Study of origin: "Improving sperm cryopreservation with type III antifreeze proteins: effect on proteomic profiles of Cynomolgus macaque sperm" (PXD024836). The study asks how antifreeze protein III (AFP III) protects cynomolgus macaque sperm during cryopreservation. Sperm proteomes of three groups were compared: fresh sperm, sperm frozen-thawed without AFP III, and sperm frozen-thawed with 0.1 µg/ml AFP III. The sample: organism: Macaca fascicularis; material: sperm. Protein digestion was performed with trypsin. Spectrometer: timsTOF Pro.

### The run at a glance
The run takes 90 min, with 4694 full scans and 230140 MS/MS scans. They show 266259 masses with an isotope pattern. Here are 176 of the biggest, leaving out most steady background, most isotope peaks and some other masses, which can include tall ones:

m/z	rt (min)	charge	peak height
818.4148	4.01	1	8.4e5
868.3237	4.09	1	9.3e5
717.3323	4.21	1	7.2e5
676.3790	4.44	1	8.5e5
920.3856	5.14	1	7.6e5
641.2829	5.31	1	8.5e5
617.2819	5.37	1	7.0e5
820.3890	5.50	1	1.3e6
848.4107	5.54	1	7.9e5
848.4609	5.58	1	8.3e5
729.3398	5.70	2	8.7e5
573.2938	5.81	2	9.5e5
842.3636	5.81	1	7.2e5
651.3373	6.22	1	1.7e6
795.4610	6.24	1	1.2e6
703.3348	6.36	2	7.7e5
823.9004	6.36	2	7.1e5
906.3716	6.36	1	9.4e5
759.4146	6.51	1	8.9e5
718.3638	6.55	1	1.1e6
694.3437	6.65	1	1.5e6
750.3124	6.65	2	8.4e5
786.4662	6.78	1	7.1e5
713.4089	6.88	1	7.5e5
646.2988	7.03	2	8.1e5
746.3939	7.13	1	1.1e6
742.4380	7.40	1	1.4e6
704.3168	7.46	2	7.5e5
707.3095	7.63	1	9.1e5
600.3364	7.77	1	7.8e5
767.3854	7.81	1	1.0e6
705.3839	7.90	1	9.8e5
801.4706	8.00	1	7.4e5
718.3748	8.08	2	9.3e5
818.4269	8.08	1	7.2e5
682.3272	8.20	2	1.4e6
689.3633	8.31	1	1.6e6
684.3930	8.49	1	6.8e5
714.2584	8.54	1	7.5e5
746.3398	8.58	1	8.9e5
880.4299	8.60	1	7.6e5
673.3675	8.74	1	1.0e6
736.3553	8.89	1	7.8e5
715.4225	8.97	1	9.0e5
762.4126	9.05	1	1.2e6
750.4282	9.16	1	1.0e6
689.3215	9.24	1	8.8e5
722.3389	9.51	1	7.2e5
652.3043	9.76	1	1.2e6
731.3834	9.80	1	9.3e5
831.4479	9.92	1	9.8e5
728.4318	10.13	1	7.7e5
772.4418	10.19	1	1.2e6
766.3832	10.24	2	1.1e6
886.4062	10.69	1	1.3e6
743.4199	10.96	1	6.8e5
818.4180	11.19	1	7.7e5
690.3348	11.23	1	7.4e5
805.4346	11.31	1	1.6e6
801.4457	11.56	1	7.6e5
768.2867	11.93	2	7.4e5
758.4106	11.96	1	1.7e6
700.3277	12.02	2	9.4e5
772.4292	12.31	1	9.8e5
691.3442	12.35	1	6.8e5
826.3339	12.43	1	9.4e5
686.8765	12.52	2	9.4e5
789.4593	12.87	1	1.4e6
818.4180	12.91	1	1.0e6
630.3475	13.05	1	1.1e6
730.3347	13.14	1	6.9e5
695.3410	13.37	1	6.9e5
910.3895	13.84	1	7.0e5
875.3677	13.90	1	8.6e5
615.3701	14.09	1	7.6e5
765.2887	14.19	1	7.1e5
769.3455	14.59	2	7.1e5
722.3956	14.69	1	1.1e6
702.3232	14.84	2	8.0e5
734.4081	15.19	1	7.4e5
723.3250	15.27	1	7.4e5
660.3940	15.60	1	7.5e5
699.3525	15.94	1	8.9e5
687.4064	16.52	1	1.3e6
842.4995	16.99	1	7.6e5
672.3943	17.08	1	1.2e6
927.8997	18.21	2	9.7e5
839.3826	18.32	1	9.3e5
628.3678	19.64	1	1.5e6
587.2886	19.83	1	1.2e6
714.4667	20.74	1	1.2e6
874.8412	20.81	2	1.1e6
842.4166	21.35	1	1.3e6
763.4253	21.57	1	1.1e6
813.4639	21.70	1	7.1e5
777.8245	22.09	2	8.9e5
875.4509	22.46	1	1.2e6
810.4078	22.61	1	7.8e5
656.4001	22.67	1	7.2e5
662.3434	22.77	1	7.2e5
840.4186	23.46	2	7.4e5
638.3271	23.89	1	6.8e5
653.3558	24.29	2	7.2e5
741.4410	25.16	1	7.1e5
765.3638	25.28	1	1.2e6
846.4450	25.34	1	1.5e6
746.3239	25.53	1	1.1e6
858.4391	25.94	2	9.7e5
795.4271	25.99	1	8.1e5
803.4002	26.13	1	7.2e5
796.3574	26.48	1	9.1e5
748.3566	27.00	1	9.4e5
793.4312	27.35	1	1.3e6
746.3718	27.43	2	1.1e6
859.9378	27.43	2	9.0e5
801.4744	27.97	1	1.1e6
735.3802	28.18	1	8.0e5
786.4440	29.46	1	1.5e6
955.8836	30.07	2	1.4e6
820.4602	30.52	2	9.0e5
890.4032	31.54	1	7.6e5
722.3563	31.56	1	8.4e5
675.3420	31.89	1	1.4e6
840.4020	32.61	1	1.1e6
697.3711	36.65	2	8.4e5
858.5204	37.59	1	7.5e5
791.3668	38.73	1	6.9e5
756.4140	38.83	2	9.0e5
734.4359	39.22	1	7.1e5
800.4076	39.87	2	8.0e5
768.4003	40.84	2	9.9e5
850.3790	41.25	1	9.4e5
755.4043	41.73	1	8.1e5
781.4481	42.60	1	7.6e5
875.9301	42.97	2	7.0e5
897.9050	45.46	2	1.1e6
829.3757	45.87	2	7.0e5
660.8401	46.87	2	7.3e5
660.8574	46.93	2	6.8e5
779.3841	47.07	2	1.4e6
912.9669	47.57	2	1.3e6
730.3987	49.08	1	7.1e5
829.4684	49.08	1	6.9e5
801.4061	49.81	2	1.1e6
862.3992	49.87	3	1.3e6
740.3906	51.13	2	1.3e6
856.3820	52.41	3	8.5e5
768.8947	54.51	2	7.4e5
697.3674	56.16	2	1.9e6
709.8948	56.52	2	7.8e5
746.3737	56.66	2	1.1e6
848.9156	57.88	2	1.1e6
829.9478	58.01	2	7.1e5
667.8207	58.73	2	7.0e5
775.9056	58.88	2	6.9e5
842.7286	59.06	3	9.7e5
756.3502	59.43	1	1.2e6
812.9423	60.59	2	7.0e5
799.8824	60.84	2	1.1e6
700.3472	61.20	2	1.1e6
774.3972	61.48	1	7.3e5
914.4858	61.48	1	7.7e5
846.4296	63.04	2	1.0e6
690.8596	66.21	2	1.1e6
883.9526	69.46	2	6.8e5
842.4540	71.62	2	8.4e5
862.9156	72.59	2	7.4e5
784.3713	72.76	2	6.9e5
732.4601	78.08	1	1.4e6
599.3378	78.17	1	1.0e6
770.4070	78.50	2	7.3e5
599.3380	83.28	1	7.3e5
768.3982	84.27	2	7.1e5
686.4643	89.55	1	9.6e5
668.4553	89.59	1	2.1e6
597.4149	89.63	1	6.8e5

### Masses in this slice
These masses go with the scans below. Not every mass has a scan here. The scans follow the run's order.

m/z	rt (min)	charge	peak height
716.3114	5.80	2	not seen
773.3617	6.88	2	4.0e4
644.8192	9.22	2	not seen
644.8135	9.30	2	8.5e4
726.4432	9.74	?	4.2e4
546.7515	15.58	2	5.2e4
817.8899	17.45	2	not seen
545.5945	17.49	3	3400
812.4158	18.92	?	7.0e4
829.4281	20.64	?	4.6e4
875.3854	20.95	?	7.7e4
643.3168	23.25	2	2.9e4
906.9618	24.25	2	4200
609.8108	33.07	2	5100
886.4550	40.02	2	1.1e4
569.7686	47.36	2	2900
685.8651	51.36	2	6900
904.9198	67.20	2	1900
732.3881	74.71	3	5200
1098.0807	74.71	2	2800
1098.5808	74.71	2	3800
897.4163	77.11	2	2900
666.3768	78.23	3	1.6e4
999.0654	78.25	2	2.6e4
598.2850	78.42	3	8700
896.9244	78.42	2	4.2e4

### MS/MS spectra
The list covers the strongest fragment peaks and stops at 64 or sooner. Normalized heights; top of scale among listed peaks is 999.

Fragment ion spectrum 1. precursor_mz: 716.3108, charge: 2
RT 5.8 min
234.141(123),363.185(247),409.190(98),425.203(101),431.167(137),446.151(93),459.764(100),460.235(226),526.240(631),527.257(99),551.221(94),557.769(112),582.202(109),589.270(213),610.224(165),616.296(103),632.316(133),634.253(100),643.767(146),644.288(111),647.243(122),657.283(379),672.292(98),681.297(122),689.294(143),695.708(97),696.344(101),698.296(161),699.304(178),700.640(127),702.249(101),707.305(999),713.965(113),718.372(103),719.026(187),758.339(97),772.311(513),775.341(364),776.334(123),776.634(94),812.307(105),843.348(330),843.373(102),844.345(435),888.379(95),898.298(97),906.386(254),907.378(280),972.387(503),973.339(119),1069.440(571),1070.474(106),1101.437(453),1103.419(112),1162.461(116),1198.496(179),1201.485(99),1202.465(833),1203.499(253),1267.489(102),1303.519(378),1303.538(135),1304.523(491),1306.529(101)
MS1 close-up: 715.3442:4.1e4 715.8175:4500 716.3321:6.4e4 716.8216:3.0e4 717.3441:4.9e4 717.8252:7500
Rank 1: KTTEEADMYESK (prob. 99%)
Fragment matches:
- 234.141: y2
- 363.185: y3
- 526.240: y4
- 657.283: y5
- 772.311: y6
- 843.348: y7
- 972.387: y8
- 1101.437: y9
- 551.221: y9++
- 1202.465: y10
- 1303.538: y11
- 460.235: b4
- 589.270: b5
- 775.341: b7
- 906.386: b8
- 1069.440: b9
- 1198.496: b10
- 643.767: y11-NH3++
- 888.379: b8-H2O
- 1267.489: b11-H2O
- 634.253: b11-H2O++
- 707.305: prec-H2O++

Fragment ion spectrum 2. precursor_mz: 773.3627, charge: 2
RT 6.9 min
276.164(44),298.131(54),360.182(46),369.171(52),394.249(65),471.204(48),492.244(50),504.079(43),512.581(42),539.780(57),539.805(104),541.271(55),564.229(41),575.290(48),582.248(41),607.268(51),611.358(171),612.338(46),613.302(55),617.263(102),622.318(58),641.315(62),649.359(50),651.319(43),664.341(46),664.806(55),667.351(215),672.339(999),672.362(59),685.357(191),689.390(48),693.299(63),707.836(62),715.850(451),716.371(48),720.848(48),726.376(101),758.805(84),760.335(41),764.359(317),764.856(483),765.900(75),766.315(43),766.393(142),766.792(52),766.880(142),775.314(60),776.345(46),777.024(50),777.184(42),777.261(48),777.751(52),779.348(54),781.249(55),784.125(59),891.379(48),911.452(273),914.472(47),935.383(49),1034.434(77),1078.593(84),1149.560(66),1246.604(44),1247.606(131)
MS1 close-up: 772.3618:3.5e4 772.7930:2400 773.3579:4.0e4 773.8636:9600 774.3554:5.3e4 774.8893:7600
Rank 1: DSPPTHGQDVHVTR (prob. 99%)
Fragment matches:
- 276.164: y2
- 611.358: y5
- 726.376: y6
- 911.452: y8
- 1149.560: y10
- 575.290: y10++
- 1246.604: y11
- 672.339: y12++
- 715.850: y13++
- 935.383: b9
- 1034.434: b10
- 617.263: b6-H2O
- 764.359: prec-H2O++
- 764.856: prec-NH3++

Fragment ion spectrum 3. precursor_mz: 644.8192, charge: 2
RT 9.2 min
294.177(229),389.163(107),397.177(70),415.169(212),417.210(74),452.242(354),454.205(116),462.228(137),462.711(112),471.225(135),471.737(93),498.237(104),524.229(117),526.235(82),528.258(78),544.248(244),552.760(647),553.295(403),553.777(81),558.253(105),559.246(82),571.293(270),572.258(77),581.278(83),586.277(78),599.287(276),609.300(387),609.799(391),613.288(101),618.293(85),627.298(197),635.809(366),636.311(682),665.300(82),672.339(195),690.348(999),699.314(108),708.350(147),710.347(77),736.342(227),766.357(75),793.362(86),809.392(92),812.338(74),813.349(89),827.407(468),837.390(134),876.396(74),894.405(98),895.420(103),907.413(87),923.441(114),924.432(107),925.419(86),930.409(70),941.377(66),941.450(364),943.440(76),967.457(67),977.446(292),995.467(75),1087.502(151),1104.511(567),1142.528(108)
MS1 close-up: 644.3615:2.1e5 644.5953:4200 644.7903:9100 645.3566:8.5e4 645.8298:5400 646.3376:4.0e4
Rank 1: ALYNHHTGTFK (prob. 99%)
Fragment matches:
- 294.177: y2
- 452.242: y4
- 553.295: y5
- 690.348: y6
- 827.407: y7
- 941.450: y8
- 471.225: y8++
- 1104.511: y9
- 552.760: y9++
- 609.300: y10++
- 462.228: b4
- 599.287: b5
- 736.342: b6
- 837.390: b7
- 894.405: b8
- 995.467: b9
- 498.237: b9++
- 1142.528: b10
- 672.339: y6-H2O
- 809.392: y7-H2O
- 923.441: y8-H2O
- 924.432: y8-NH3
- 462.711: y8-NH3++
- 1087.502: y9-NH3
- 544.248: y9-NH3++
- 581.278: b5-H2O
- 876.396: b8-H2O
- 977.446: b9-H2O
- 571.293: a5
- 708.350: a6
- 967.457: a9
- 635.809: prec-H2O++
- 636.311: prec-NH3++
- 389.163: int. NHH
- 397.177: int. HTGT
- 415.169: int. YNH
- 609.799: y10++ 13C

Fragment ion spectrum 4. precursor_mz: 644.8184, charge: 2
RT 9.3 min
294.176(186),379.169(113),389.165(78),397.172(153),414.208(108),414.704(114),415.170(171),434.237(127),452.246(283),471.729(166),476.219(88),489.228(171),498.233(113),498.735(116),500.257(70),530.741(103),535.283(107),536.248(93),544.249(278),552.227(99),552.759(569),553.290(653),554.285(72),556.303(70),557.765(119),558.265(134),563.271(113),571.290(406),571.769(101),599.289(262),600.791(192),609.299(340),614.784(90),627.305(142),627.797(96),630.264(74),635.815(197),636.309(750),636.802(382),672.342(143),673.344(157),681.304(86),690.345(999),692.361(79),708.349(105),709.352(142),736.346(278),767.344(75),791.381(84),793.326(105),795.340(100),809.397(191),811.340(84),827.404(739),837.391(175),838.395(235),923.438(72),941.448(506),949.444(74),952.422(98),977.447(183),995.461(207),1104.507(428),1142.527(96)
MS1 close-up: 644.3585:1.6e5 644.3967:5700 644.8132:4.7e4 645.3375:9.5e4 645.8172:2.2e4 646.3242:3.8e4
Same precursor as scan 3 and at about the same time. The peaks in common include that scan's y4, y5, y6, y7, y8, y9, y9++ and y10++.
Rank 1: ALYNHHTGTFK (prob. 99%)
Fragment matches:
- 294.176: y2
- 452.246: y4
- 553.290: y5
- 690.345: y6
- 827.404: y7
- 414.208: y7++
- 941.448: y8
- 1104.507: y9
- 552.759: y9++
- 609.299: y10++
- 599.289: b5
- 736.346: b6
- 837.391: b7
- 995.461: b9
- 498.233: b9++
- 1142.527: b10
- 571.769: b10++
- 434.237: y4-H2O
- 535.283: y5-H2O
- 672.342: y6-H2O
- 809.397: y7-H2O
- 923.438: y8-H2O
- 544.249: y9-NH3++
- 600.791: y10-NH3++
- 977.447: b9-H2O
- 489.228: b9-H2O++
- 571.290: a5
- 708.349: a6
- 635.815: prec-H2O++
- 636.309: prec-NH3++
- 389.165: int. NHH
- 415.170: int. YNH
- 552.227: int. YNHH
- 498.735: b9++ 13C

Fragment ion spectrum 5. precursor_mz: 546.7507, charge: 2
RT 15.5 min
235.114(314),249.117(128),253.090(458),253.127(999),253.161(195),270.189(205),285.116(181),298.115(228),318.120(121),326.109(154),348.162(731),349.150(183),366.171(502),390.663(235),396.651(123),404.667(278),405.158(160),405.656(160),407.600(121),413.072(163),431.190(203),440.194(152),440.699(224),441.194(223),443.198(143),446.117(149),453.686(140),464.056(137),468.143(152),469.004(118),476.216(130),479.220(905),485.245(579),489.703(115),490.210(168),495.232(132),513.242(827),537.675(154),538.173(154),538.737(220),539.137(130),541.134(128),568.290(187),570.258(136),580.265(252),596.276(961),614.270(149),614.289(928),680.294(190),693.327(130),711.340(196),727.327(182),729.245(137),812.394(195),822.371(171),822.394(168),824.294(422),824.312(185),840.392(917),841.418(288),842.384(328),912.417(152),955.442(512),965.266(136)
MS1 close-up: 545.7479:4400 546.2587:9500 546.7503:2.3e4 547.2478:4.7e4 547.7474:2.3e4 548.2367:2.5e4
Rank 1: HDLFTPEPH (prob. 99%)
Fragment matches:
- 253.127: y2
- 479.220: y4
- 580.265: y5
- 727.327: y6
- 955.442: y8
- 253.090: b2
- 366.171: b3
- 513.242: b4
- 614.289: b5
- 711.340: b6
- 840.392: b7
- 235.114: y2-H2O
- 822.394: y7-H2O
- 348.162: b3-H2O
- 495.232: b4-H2O
- 596.276: b5-H2O
- 693.327: b6-H2O
- 822.371: b7-H2O
- 485.245: a4

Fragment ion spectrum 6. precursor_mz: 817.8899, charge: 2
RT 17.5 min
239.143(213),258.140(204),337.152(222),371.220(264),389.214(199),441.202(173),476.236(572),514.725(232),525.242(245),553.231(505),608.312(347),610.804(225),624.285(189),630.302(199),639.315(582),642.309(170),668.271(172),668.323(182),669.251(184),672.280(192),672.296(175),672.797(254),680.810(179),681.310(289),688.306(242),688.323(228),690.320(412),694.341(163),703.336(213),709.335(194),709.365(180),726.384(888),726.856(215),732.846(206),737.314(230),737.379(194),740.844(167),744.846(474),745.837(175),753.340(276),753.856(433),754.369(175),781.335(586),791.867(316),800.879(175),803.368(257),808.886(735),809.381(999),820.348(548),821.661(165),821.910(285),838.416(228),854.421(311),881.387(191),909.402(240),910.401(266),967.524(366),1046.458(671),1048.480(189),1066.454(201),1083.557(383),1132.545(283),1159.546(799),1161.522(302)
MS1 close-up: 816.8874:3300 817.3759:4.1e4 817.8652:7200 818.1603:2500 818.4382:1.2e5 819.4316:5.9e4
Rank 1: GATEGHDLQHISNQK (prob. 99%)
Fragment matches:
- 389.214: y3
- 476.236: y4
- 726.384: y6
- 967.524: y8
- 703.336: y12++
- 753.856: y13++
- 553.231: b6
- 668.271: b7
- 781.335: b8
- 909.402: b9
- 1046.458: b10
- 1159.546: b11
- 680.810: b13++
- 744.846: b14++
- 258.140: y2-NH3
- 709.365: y6-NH3
- 630.302: y11-NH3++
- 694.341: y12-H2O++
- 514.725: b10-H2O++
- 672.296: b13-NH3++
- 525.242: a6
- 808.886: prec-H2O++
- 809.381: prec-NH3++
- 672.797: b13-NH3++ 13C
- 681.310: b13++ 13C
- 910.401: b9 13C

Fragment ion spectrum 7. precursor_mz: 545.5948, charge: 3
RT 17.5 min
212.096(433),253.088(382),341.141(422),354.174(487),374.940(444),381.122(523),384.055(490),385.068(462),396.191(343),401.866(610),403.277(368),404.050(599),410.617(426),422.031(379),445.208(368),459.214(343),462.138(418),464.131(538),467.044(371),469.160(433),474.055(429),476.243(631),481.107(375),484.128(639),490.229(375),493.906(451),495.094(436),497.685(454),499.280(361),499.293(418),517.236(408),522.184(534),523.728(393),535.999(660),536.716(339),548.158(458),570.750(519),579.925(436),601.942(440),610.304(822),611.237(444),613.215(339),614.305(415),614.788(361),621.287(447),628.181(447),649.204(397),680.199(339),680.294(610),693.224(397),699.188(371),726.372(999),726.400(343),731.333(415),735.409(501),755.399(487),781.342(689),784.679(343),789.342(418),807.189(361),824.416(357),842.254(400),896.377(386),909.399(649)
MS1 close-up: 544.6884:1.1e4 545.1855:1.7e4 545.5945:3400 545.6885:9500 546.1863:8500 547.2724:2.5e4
The same neutral mass as scan 6, at another charge and at about the same time. Shared peaks include scan 6's b8, b9, y4 and y6.
Rank 1: GATEGHDLQHISNQK (prob. 50%)
Fragment matches:
- 476.243: y4
- 726.400: y6
- 610.304: y10++
- 781.342: b8
- 909.399: b9
- 523.728: b10++
- 459.214: y4-NH3
- 341.141: b4-H2O
- 614.788: b12-H2O++

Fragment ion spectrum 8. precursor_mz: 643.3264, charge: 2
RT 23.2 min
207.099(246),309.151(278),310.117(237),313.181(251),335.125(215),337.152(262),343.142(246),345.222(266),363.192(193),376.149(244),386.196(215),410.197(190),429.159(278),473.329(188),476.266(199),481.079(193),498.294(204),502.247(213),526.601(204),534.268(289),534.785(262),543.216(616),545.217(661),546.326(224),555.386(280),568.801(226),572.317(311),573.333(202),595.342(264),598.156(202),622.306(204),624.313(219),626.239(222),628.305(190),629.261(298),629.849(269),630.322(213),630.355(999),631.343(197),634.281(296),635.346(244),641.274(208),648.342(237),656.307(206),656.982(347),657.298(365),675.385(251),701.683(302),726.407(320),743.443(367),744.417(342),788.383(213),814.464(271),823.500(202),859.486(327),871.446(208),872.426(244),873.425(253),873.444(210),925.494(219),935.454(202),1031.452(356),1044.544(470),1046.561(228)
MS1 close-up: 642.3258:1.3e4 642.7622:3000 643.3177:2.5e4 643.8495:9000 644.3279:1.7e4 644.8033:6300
Rank 1: QMTE(-h2o)AIGPSTIR (prob. 30%) or QMT(-h2o)EAIGPSTIR (prob. 5%)
Fragment matches for the leading candidate:
- 573.333: y5
- 630.355: y6
- 743.443: y7
- 814.464: y8
- 925.494: y9
- 543.216: b5
- 656.307: b6
- 726.407: y7-NH3
- 343.142: b3-H2O
- 628.305: a6

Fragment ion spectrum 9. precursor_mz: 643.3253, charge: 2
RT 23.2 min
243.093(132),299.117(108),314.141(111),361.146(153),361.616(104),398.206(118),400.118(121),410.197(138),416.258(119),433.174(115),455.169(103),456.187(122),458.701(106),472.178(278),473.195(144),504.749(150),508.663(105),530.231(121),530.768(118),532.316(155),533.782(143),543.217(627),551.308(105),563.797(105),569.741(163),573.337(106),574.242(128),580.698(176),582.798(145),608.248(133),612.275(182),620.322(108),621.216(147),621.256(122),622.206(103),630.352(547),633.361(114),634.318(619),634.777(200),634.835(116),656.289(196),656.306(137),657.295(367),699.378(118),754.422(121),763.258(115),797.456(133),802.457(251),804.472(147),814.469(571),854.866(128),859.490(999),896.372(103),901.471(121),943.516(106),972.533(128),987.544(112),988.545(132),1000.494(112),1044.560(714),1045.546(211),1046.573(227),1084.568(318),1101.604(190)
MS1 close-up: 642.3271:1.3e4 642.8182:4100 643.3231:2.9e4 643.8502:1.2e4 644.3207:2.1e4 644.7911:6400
Rank 1: none found

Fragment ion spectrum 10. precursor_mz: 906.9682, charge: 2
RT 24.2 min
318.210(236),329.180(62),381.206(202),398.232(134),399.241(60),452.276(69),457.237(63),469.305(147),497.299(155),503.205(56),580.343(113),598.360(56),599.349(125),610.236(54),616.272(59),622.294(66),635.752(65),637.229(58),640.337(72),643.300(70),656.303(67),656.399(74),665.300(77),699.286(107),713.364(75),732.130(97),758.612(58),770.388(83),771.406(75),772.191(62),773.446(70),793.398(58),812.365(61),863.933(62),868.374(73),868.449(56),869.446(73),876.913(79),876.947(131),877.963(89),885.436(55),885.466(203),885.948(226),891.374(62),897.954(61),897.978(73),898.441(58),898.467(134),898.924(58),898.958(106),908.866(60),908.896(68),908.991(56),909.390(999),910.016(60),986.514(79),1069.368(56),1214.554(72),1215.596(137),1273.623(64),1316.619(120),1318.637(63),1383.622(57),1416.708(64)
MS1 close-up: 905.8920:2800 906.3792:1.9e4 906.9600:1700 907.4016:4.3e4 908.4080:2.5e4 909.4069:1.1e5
Rank 1: QVVAVTGDGTNDGPALK(carb)K (prob. 75%) or QVVAVTGDGTNDGPALKK(carb) (prob. 15%)
Fragment matches for the leading candidate:
- 318.210: y2
- 656.399: y6
- 885.466: y8
- 986.514: y9
- 1215.596: y12
- 1316.619: y13
- 793.398: y16++
- 398.232: b4
- 497.299: b5
- 598.360: b6
- 770.388: b8
- 1214.554: b13
- 868.449: y8-NH3
- 381.206: b4-NH3
- 580.343: b6-H2O
- 469.305: a5
- 897.954: prec-H2O++
- 898.467: prec-NH3++
- 329.180: int. AVTG

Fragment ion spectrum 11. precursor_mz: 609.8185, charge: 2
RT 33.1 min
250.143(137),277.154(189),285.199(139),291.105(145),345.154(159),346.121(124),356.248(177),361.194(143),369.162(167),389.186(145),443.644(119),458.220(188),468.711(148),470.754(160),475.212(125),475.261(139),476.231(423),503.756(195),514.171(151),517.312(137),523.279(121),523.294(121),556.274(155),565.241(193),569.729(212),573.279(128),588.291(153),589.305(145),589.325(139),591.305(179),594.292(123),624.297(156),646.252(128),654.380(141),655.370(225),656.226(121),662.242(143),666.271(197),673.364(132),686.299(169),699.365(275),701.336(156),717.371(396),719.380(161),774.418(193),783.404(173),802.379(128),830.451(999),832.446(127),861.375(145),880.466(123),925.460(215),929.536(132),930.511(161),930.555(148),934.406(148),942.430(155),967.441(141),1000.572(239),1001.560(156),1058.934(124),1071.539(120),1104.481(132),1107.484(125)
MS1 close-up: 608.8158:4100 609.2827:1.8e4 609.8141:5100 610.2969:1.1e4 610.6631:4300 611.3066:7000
Rank 1: SMAVLQIEAEK (prob. 99%)
Fragment matches:
- 476.231: y4
- 589.325: y5
- 717.371: y6
- 830.451: y7
- 929.536: y8
- 1000.572: y9
- 389.186: b4
- 458.220: y4-H2O
- 699.365: y6-H2O
- 361.194: a4

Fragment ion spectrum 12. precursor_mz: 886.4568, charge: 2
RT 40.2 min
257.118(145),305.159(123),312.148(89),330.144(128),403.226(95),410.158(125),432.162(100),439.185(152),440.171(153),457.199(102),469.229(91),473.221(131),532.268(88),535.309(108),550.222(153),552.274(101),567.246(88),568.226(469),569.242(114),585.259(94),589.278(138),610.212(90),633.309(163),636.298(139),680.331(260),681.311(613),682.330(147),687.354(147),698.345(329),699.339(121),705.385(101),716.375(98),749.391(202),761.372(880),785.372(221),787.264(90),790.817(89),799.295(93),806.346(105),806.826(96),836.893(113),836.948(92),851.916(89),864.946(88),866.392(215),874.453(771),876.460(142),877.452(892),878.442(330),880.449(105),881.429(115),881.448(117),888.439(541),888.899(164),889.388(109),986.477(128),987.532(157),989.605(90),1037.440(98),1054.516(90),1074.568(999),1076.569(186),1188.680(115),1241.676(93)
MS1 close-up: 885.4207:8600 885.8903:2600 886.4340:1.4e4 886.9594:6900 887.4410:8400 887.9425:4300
Rank 1: QQAEQISILQTEVER (prob. 99%)
Fragment matches:
- 403.226: y3
- 532.268: y4
- 633.309: y5
- 761.372: y6
- 874.453: y7
- 987.532: y8
- 1074.568: y9
- 257.118: b2
- 457.199: b4
- 585.259: b5
- 698.345: b6
- 785.372: b7
- 749.391: y13-H2O++
- 439.185: b4-H2O
- 440.171: b4-NH3
- 567.246: b5-H2O
- 568.226: b5-NH3
- 680.331: b6-H2O
- 681.311: b6-NH3
- 880.449: b8-H2O
- 881.429: b8-NH3
- 877.452: prec-H2O++
- 881.448: b8-H2O 13C

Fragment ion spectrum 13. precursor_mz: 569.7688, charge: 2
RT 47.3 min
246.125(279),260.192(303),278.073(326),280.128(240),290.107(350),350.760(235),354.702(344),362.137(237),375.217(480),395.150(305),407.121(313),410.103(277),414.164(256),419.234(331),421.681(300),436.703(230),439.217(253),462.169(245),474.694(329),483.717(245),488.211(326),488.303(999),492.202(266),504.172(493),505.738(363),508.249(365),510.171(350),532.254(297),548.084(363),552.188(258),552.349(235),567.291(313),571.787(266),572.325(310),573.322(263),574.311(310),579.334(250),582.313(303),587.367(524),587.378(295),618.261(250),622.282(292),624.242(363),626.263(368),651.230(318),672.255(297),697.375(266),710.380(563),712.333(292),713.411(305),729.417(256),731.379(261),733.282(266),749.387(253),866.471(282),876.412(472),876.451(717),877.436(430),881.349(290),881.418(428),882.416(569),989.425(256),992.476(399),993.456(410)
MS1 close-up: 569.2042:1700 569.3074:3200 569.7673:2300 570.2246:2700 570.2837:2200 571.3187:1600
Rank 1: FDEC(cam)VLDKL (prob. 85%)
Fragment matches:
- 260.192: y2
- 375.217: y3
- 488.303: y4
- 587.378: y5
- 876.451: y7
- 651.230: b5
- 989.425: b8-H2O

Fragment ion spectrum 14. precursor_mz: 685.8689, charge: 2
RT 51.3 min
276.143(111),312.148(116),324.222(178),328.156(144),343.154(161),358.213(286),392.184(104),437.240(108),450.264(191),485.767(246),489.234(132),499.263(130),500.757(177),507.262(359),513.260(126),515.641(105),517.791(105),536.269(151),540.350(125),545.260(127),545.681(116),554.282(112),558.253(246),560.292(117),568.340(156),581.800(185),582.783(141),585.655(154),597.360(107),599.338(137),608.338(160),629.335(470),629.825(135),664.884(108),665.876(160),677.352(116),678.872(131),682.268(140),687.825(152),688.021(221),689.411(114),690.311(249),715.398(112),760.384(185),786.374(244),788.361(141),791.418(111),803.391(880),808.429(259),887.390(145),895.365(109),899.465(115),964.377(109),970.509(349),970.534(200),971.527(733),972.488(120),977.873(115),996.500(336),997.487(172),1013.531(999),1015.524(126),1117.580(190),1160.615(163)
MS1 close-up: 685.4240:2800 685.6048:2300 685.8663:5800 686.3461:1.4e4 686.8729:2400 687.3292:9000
Rank 1: LPFPIIDDK(carb)NR (prob. 90%)
Fragment matches:
- 690.311: y5
- 803.391: y6
- 1013.531: y8
- 507.262: y8++
- 1160.615: y9
- 629.335: y10++
- 358.213: b3
- 568.340: b5
- 558.253: y4-NH3
- 786.374: y6-NH3
- 899.465: y7-NH3
- 996.500: y8-NH3
- 540.350: a5
- 677.352: prec-NH3++
- 554.282: int. PIIDD

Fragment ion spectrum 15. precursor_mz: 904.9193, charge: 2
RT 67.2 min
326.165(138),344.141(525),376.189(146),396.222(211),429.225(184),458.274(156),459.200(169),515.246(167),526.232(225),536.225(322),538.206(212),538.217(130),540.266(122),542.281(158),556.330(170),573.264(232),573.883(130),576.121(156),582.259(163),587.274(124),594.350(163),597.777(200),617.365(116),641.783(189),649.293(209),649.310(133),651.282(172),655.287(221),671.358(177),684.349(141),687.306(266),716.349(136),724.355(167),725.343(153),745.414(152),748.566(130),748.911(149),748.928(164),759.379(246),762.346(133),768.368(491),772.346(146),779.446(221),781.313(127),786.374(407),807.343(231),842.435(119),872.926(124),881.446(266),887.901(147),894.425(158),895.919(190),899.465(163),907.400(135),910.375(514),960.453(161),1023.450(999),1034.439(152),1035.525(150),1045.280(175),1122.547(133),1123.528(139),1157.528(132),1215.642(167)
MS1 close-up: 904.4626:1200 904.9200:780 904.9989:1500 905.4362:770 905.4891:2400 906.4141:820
Rank 1: IDDIETVINM(ox)LC(cam)NSR (prob. 99%)
Fragment matches:
- 376.189: y3
- 536.225: y4
- 649.310: y5
- 910.375: y7
- 1023.450: y8
- 1122.547: y9
- 344.141: b3
- 687.306: b6
- 786.374: b7
- 899.465: b8
- 724.355: y12-H2O++
- 768.368: b7-H2O
- 881.446: b8-H2O
- 872.926: prec-CH4SO++
- 895.919: prec-H2O++
- 459.200: int. DIET

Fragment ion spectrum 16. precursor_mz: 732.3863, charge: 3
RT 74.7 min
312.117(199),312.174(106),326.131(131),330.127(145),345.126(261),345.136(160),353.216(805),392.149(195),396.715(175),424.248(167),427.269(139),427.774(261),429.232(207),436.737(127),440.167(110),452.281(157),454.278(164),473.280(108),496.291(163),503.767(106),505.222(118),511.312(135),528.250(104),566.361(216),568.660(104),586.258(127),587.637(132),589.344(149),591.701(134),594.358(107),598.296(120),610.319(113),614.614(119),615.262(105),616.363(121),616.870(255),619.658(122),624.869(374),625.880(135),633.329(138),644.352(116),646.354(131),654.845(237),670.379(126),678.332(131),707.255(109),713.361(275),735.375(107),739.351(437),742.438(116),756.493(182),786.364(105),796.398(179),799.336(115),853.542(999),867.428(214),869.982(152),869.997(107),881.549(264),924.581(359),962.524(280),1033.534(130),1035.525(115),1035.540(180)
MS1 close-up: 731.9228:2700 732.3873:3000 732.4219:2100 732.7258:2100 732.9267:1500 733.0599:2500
Rank 1: (ac)-ASEQPLAAVTC(cam)TAPVNIAVIK (prob. 90%)
Fragment matches:
- 756.493: y7
- 853.542: y8
- 924.581: y9
- 330.127: b3
- 739.351: b7
- 454.278: y9-NH3++
- 312.117: b3-H2O
- 345.136: int. SEQ
- 353.216: int. PLAA
- 452.281: int. PLAAV
- 594.358: int. PVNIAV

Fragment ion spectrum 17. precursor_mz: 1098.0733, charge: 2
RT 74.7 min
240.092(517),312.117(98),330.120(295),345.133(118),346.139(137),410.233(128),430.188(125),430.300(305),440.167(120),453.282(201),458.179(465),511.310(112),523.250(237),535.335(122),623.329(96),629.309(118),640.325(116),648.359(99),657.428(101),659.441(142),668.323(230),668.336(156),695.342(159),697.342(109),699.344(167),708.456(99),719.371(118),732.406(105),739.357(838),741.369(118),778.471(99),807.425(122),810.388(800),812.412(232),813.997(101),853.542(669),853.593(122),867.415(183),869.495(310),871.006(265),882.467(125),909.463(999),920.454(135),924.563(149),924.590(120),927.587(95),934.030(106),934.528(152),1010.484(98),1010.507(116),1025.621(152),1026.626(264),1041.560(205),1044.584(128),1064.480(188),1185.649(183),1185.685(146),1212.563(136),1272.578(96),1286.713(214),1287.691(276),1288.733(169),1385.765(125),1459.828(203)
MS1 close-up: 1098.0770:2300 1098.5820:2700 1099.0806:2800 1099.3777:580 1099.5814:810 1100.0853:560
The same neutral mass as scan 16, in a different charge state and at about the same time. The peaks in common include scan 16's b7, y8 and y9.
Rank 1: (ac)-ASEQPLAAVTC(cam)TAPVNIAVIK (prob. 99%)
Fragment matches:
- 430.300: y4
- 657.428: y6
- 853.542: y8
- 924.590: y9
- 1025.621: y10
- 1185.649: y11
- 1286.713: y12
- 1385.765: y13
- 869.495: y17++
- 1041.560: y20++
- 458.179: b4
- 668.323: b6
- 739.357: b7
- 810.388: b8
- 909.463: b9
- 1010.507: b10
- 312.117: b3-H2O
- 440.167: b4-H2O
- 430.188: a4
- 640.325: a6

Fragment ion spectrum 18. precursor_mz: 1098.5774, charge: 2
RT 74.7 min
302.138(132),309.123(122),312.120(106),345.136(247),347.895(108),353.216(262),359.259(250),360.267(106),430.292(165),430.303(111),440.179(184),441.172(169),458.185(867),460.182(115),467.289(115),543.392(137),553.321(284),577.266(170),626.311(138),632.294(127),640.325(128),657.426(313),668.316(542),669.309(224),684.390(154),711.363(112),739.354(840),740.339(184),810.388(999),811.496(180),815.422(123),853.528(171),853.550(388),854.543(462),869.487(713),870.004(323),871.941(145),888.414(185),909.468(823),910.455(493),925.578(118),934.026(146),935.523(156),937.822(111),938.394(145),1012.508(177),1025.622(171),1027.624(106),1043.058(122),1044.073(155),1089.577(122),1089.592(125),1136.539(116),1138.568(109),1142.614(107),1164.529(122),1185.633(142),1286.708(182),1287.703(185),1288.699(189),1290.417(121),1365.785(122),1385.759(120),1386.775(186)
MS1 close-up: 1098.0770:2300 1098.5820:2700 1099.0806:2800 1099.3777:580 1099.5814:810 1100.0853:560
Relative to scan 17, the neutral mass is about 1.01 Da heavier. Recurring here: scan 17's y4, y6, y8, y10, y11, y12, y13 and y17++. Moved by the same mass: scan 17's b9 to 910.455.
Rank 1: (carb)-ASEQPLAAVTC(cam)TAPVNIAVIK (prob. 85%)
Fragment matches:
- 359.259: y3
- 430.303: y4
- 543.392: y5
- 657.426: y6
- 853.550: y8
- 1025.622: y10
- 1185.633: y11
- 1286.708: y12
- 1385.759: y13
- 869.487: y17++
- 669.309: b6
- 740.339: b7
- 910.455: b9
- 684.390: y13-H2O++
- 441.172: b4-H2O
- 1089.577: prec-H2O++
- 345.136: int. SEQ
- 353.216: int. PLAA
- 1287.703: y12 13C
- 1288.699: y12 13C2

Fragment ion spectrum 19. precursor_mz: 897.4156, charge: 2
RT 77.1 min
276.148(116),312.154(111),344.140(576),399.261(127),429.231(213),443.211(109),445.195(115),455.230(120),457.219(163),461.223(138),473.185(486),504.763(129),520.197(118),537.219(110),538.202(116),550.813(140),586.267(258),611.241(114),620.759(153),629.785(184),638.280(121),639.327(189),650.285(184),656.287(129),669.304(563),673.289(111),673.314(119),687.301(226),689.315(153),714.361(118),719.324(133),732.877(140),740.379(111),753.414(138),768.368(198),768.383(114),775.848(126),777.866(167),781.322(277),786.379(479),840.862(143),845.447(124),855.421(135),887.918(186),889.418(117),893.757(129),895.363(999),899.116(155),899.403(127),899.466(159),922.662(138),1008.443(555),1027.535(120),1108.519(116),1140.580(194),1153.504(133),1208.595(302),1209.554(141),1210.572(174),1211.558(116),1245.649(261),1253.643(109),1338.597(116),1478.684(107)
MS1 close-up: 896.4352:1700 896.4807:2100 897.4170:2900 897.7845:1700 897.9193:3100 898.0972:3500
Against scan 15, this peptide measures about 15.01 Da lighter. Shared peaks include that scan's b3, b6, b7 and b8. Moved by the same mass: scan 15's y7 to 895.363, y8 to 1008.443.
Rank 1: IDDIETVINMLC(cam)N(deam)SR (prob. 90%)
Fragment matches:
- 650.285: y5
- 781.322: y6
- 895.363: y7
- 1008.443: y8
- 669.304: y11++
- 840.862: y14++
- 344.140: b3
- 457.219: b4
- 586.267: b5
- 687.301: b6
- 786.379: b7
- 899.466: b8
- 768.383: b7-H2O
- 429.231: a4
- 473.185: int. DDIE

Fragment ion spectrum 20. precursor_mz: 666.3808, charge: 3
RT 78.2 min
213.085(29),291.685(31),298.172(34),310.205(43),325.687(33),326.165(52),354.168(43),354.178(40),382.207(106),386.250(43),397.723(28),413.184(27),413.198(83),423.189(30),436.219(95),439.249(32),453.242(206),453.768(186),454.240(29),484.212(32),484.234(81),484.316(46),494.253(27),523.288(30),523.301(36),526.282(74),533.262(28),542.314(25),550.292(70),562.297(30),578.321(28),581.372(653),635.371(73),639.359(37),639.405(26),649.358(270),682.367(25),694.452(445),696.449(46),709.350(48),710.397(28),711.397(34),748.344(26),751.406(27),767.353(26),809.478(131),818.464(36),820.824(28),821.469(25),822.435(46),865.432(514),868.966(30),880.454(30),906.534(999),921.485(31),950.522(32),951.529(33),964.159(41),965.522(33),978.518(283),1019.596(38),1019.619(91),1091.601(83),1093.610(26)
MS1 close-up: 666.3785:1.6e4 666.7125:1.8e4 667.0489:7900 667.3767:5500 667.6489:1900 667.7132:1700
Rank 1: VGPQAPVTDLLPDLPVIPR (prob. 99%)
Fragment matches:
- 484.316: y4
- 581.372: y5
- 694.452: y6
- 809.478: y7
- 906.534: y8
- 453.768: y8++
- 1019.619: y9
- 382.207: b4
- 453.242: b5
- 550.292: b6
- 649.358: b7
- 865.432: b9
- 978.518: b10
- 1091.601: b11
- 436.219: b5-NH3
- 533.262: b6-NH3
- 950.522: a10
- 213.085: int. PD
- 298.172: int. PVT
- 326.165: int. LPD
- 413.198: int. PVTD
- 439.249: int. DLLP
- 526.282: int. PVTDL
- 635.371: int. PDLPVI
- 951.529: a10 13C

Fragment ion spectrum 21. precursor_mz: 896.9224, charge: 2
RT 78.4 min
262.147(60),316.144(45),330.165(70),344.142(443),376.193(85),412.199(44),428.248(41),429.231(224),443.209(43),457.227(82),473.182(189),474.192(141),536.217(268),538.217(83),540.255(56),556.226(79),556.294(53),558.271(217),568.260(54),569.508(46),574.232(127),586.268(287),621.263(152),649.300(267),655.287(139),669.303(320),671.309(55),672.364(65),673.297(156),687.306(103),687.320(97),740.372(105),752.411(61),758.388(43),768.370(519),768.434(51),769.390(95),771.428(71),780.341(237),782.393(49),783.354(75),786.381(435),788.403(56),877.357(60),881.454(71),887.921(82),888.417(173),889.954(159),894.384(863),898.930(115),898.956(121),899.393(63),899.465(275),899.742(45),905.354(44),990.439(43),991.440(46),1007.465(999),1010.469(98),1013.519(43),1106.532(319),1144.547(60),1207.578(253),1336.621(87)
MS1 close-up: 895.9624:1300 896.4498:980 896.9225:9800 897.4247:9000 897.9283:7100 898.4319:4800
Against scan 19, the neutral mass is about 0.99 Da lighter. The peaks in common include scan 19's b3, b4, b5, b7 and b8. Shifted by that mass: that scan's y5 to 649.300, y6 to 780.341, y7 to 894.384, y8 to 1007.465.
Rank 1: IDDIETVINMLC(cam)NSR (prob. 99%)
Fragment matches:
- 262.147: y2
- 376.193: y3
- 536.217: y4
- 649.300: y5
- 780.341: y6
- 894.384: y7
- 1007.465: y8
- 1106.532: y9
- 1207.578: y10
- 1336.621: y11
- 344.142: b3
- 457.227: b4
- 586.268: b5
- 687.320: b6
- 786.381: b7
- 899.465: b8
- 1013.519: b9
- 1144.547: b10
- 877.357: y7-NH3
- 990.439: y8-NH3
- 568.260: b5-H2O
- 669.303: b6-H2O
- 768.370: b7-H2O
- 881.454: b8-H2O
- 316.144: a3
- 429.231: a4
- 558.271: a5
- 758.388: a7
- 887.921: prec-H2O++
- 888.417: prec-NH3++
- 330.165: int. ETV
- 428.248: int. TVIN
- 473.182: int. DDIE
- 991.440: y8-NH3 13C

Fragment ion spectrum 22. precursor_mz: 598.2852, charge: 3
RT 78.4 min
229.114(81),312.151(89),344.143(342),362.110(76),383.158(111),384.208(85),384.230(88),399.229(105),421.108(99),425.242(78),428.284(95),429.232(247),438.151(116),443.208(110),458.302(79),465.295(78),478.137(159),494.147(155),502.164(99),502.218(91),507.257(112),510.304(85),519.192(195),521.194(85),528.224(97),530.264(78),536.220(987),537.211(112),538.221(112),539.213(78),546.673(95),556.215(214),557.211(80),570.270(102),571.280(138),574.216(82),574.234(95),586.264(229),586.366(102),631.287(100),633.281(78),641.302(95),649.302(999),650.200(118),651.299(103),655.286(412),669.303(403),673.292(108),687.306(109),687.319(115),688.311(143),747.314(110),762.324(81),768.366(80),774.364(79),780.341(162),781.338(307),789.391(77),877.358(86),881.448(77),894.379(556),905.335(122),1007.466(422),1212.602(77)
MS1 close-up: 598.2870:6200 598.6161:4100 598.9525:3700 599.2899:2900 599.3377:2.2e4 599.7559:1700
The same neutral mass as scan 21, in a different charge state and at about the same time. Recurring here: that scan's b3, b5, b6, y4, y5, y6, y7 and y8.
Rank 1: IDDIETVINMLC(cam)NSR (prob. 99%)
Fragment matches:
- 536.220: y4
- 649.302: y5
- 780.341: y6
- 894.379: y7
- 1007.466: y8
- 229.114: b2
- 344.143: b3
- 586.264: b5
- 687.319: b6
- 519.192: y4-NH3
- 631.287: y5-H2O
- 762.324: y6-H2O
- 877.358: y7-NH3
- 774.364: y13-NH3++
- 669.303: b6-H2O
- 768.366: b7-H2O
- 881.448: b8-H2O
- 362.110: int. C(cam)NS

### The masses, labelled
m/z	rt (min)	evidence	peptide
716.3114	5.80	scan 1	KTTEEADMYESK
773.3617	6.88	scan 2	DSPPTHGQDVHVTR
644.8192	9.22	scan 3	ALYNHHTGTFK
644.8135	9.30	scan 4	ALYNHHTGTFK
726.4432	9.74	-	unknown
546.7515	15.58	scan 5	HDLFTPEPH
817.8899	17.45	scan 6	GATEGHDLQHISNQK
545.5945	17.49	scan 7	GATEGHDLQHISNQK (uncertain)
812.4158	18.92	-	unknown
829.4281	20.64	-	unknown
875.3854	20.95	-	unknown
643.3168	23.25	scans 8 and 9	QMTE(-h2o)AIGPSTIR (only a guess)
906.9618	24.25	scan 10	QVVAVTGDGTNDGPALK(carb)K (site uncertain)
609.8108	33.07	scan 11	SMAVLQIEAEK
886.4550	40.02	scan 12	QQAEQISILQTEVER
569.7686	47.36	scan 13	FDEC(cam)VLDKL
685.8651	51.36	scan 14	LPFPIIDDK(carb)NR
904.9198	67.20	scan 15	IDDIETVINM(ox)LC(cam)NSR
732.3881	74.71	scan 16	(ac)-ASEQPLAAVTC(cam)TAPVNIAVIK
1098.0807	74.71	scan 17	(ac)-ASEQPLAAVTC(cam)TAPVNIAVIK
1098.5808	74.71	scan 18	(carb)-ASEQPLAAVTC(cam)TAPVNIAVIK
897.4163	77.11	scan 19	IDDIETVINMLC(cam)N(deam)SR
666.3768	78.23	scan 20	VGPQAPVTDLLPDLPVIPR
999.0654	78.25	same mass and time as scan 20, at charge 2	VGPQAPVTDLLPDLPVIPR
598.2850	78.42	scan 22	IDDIETVINMLC(cam)NSR
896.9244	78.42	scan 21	IDDIETVINMLC(cam)NSR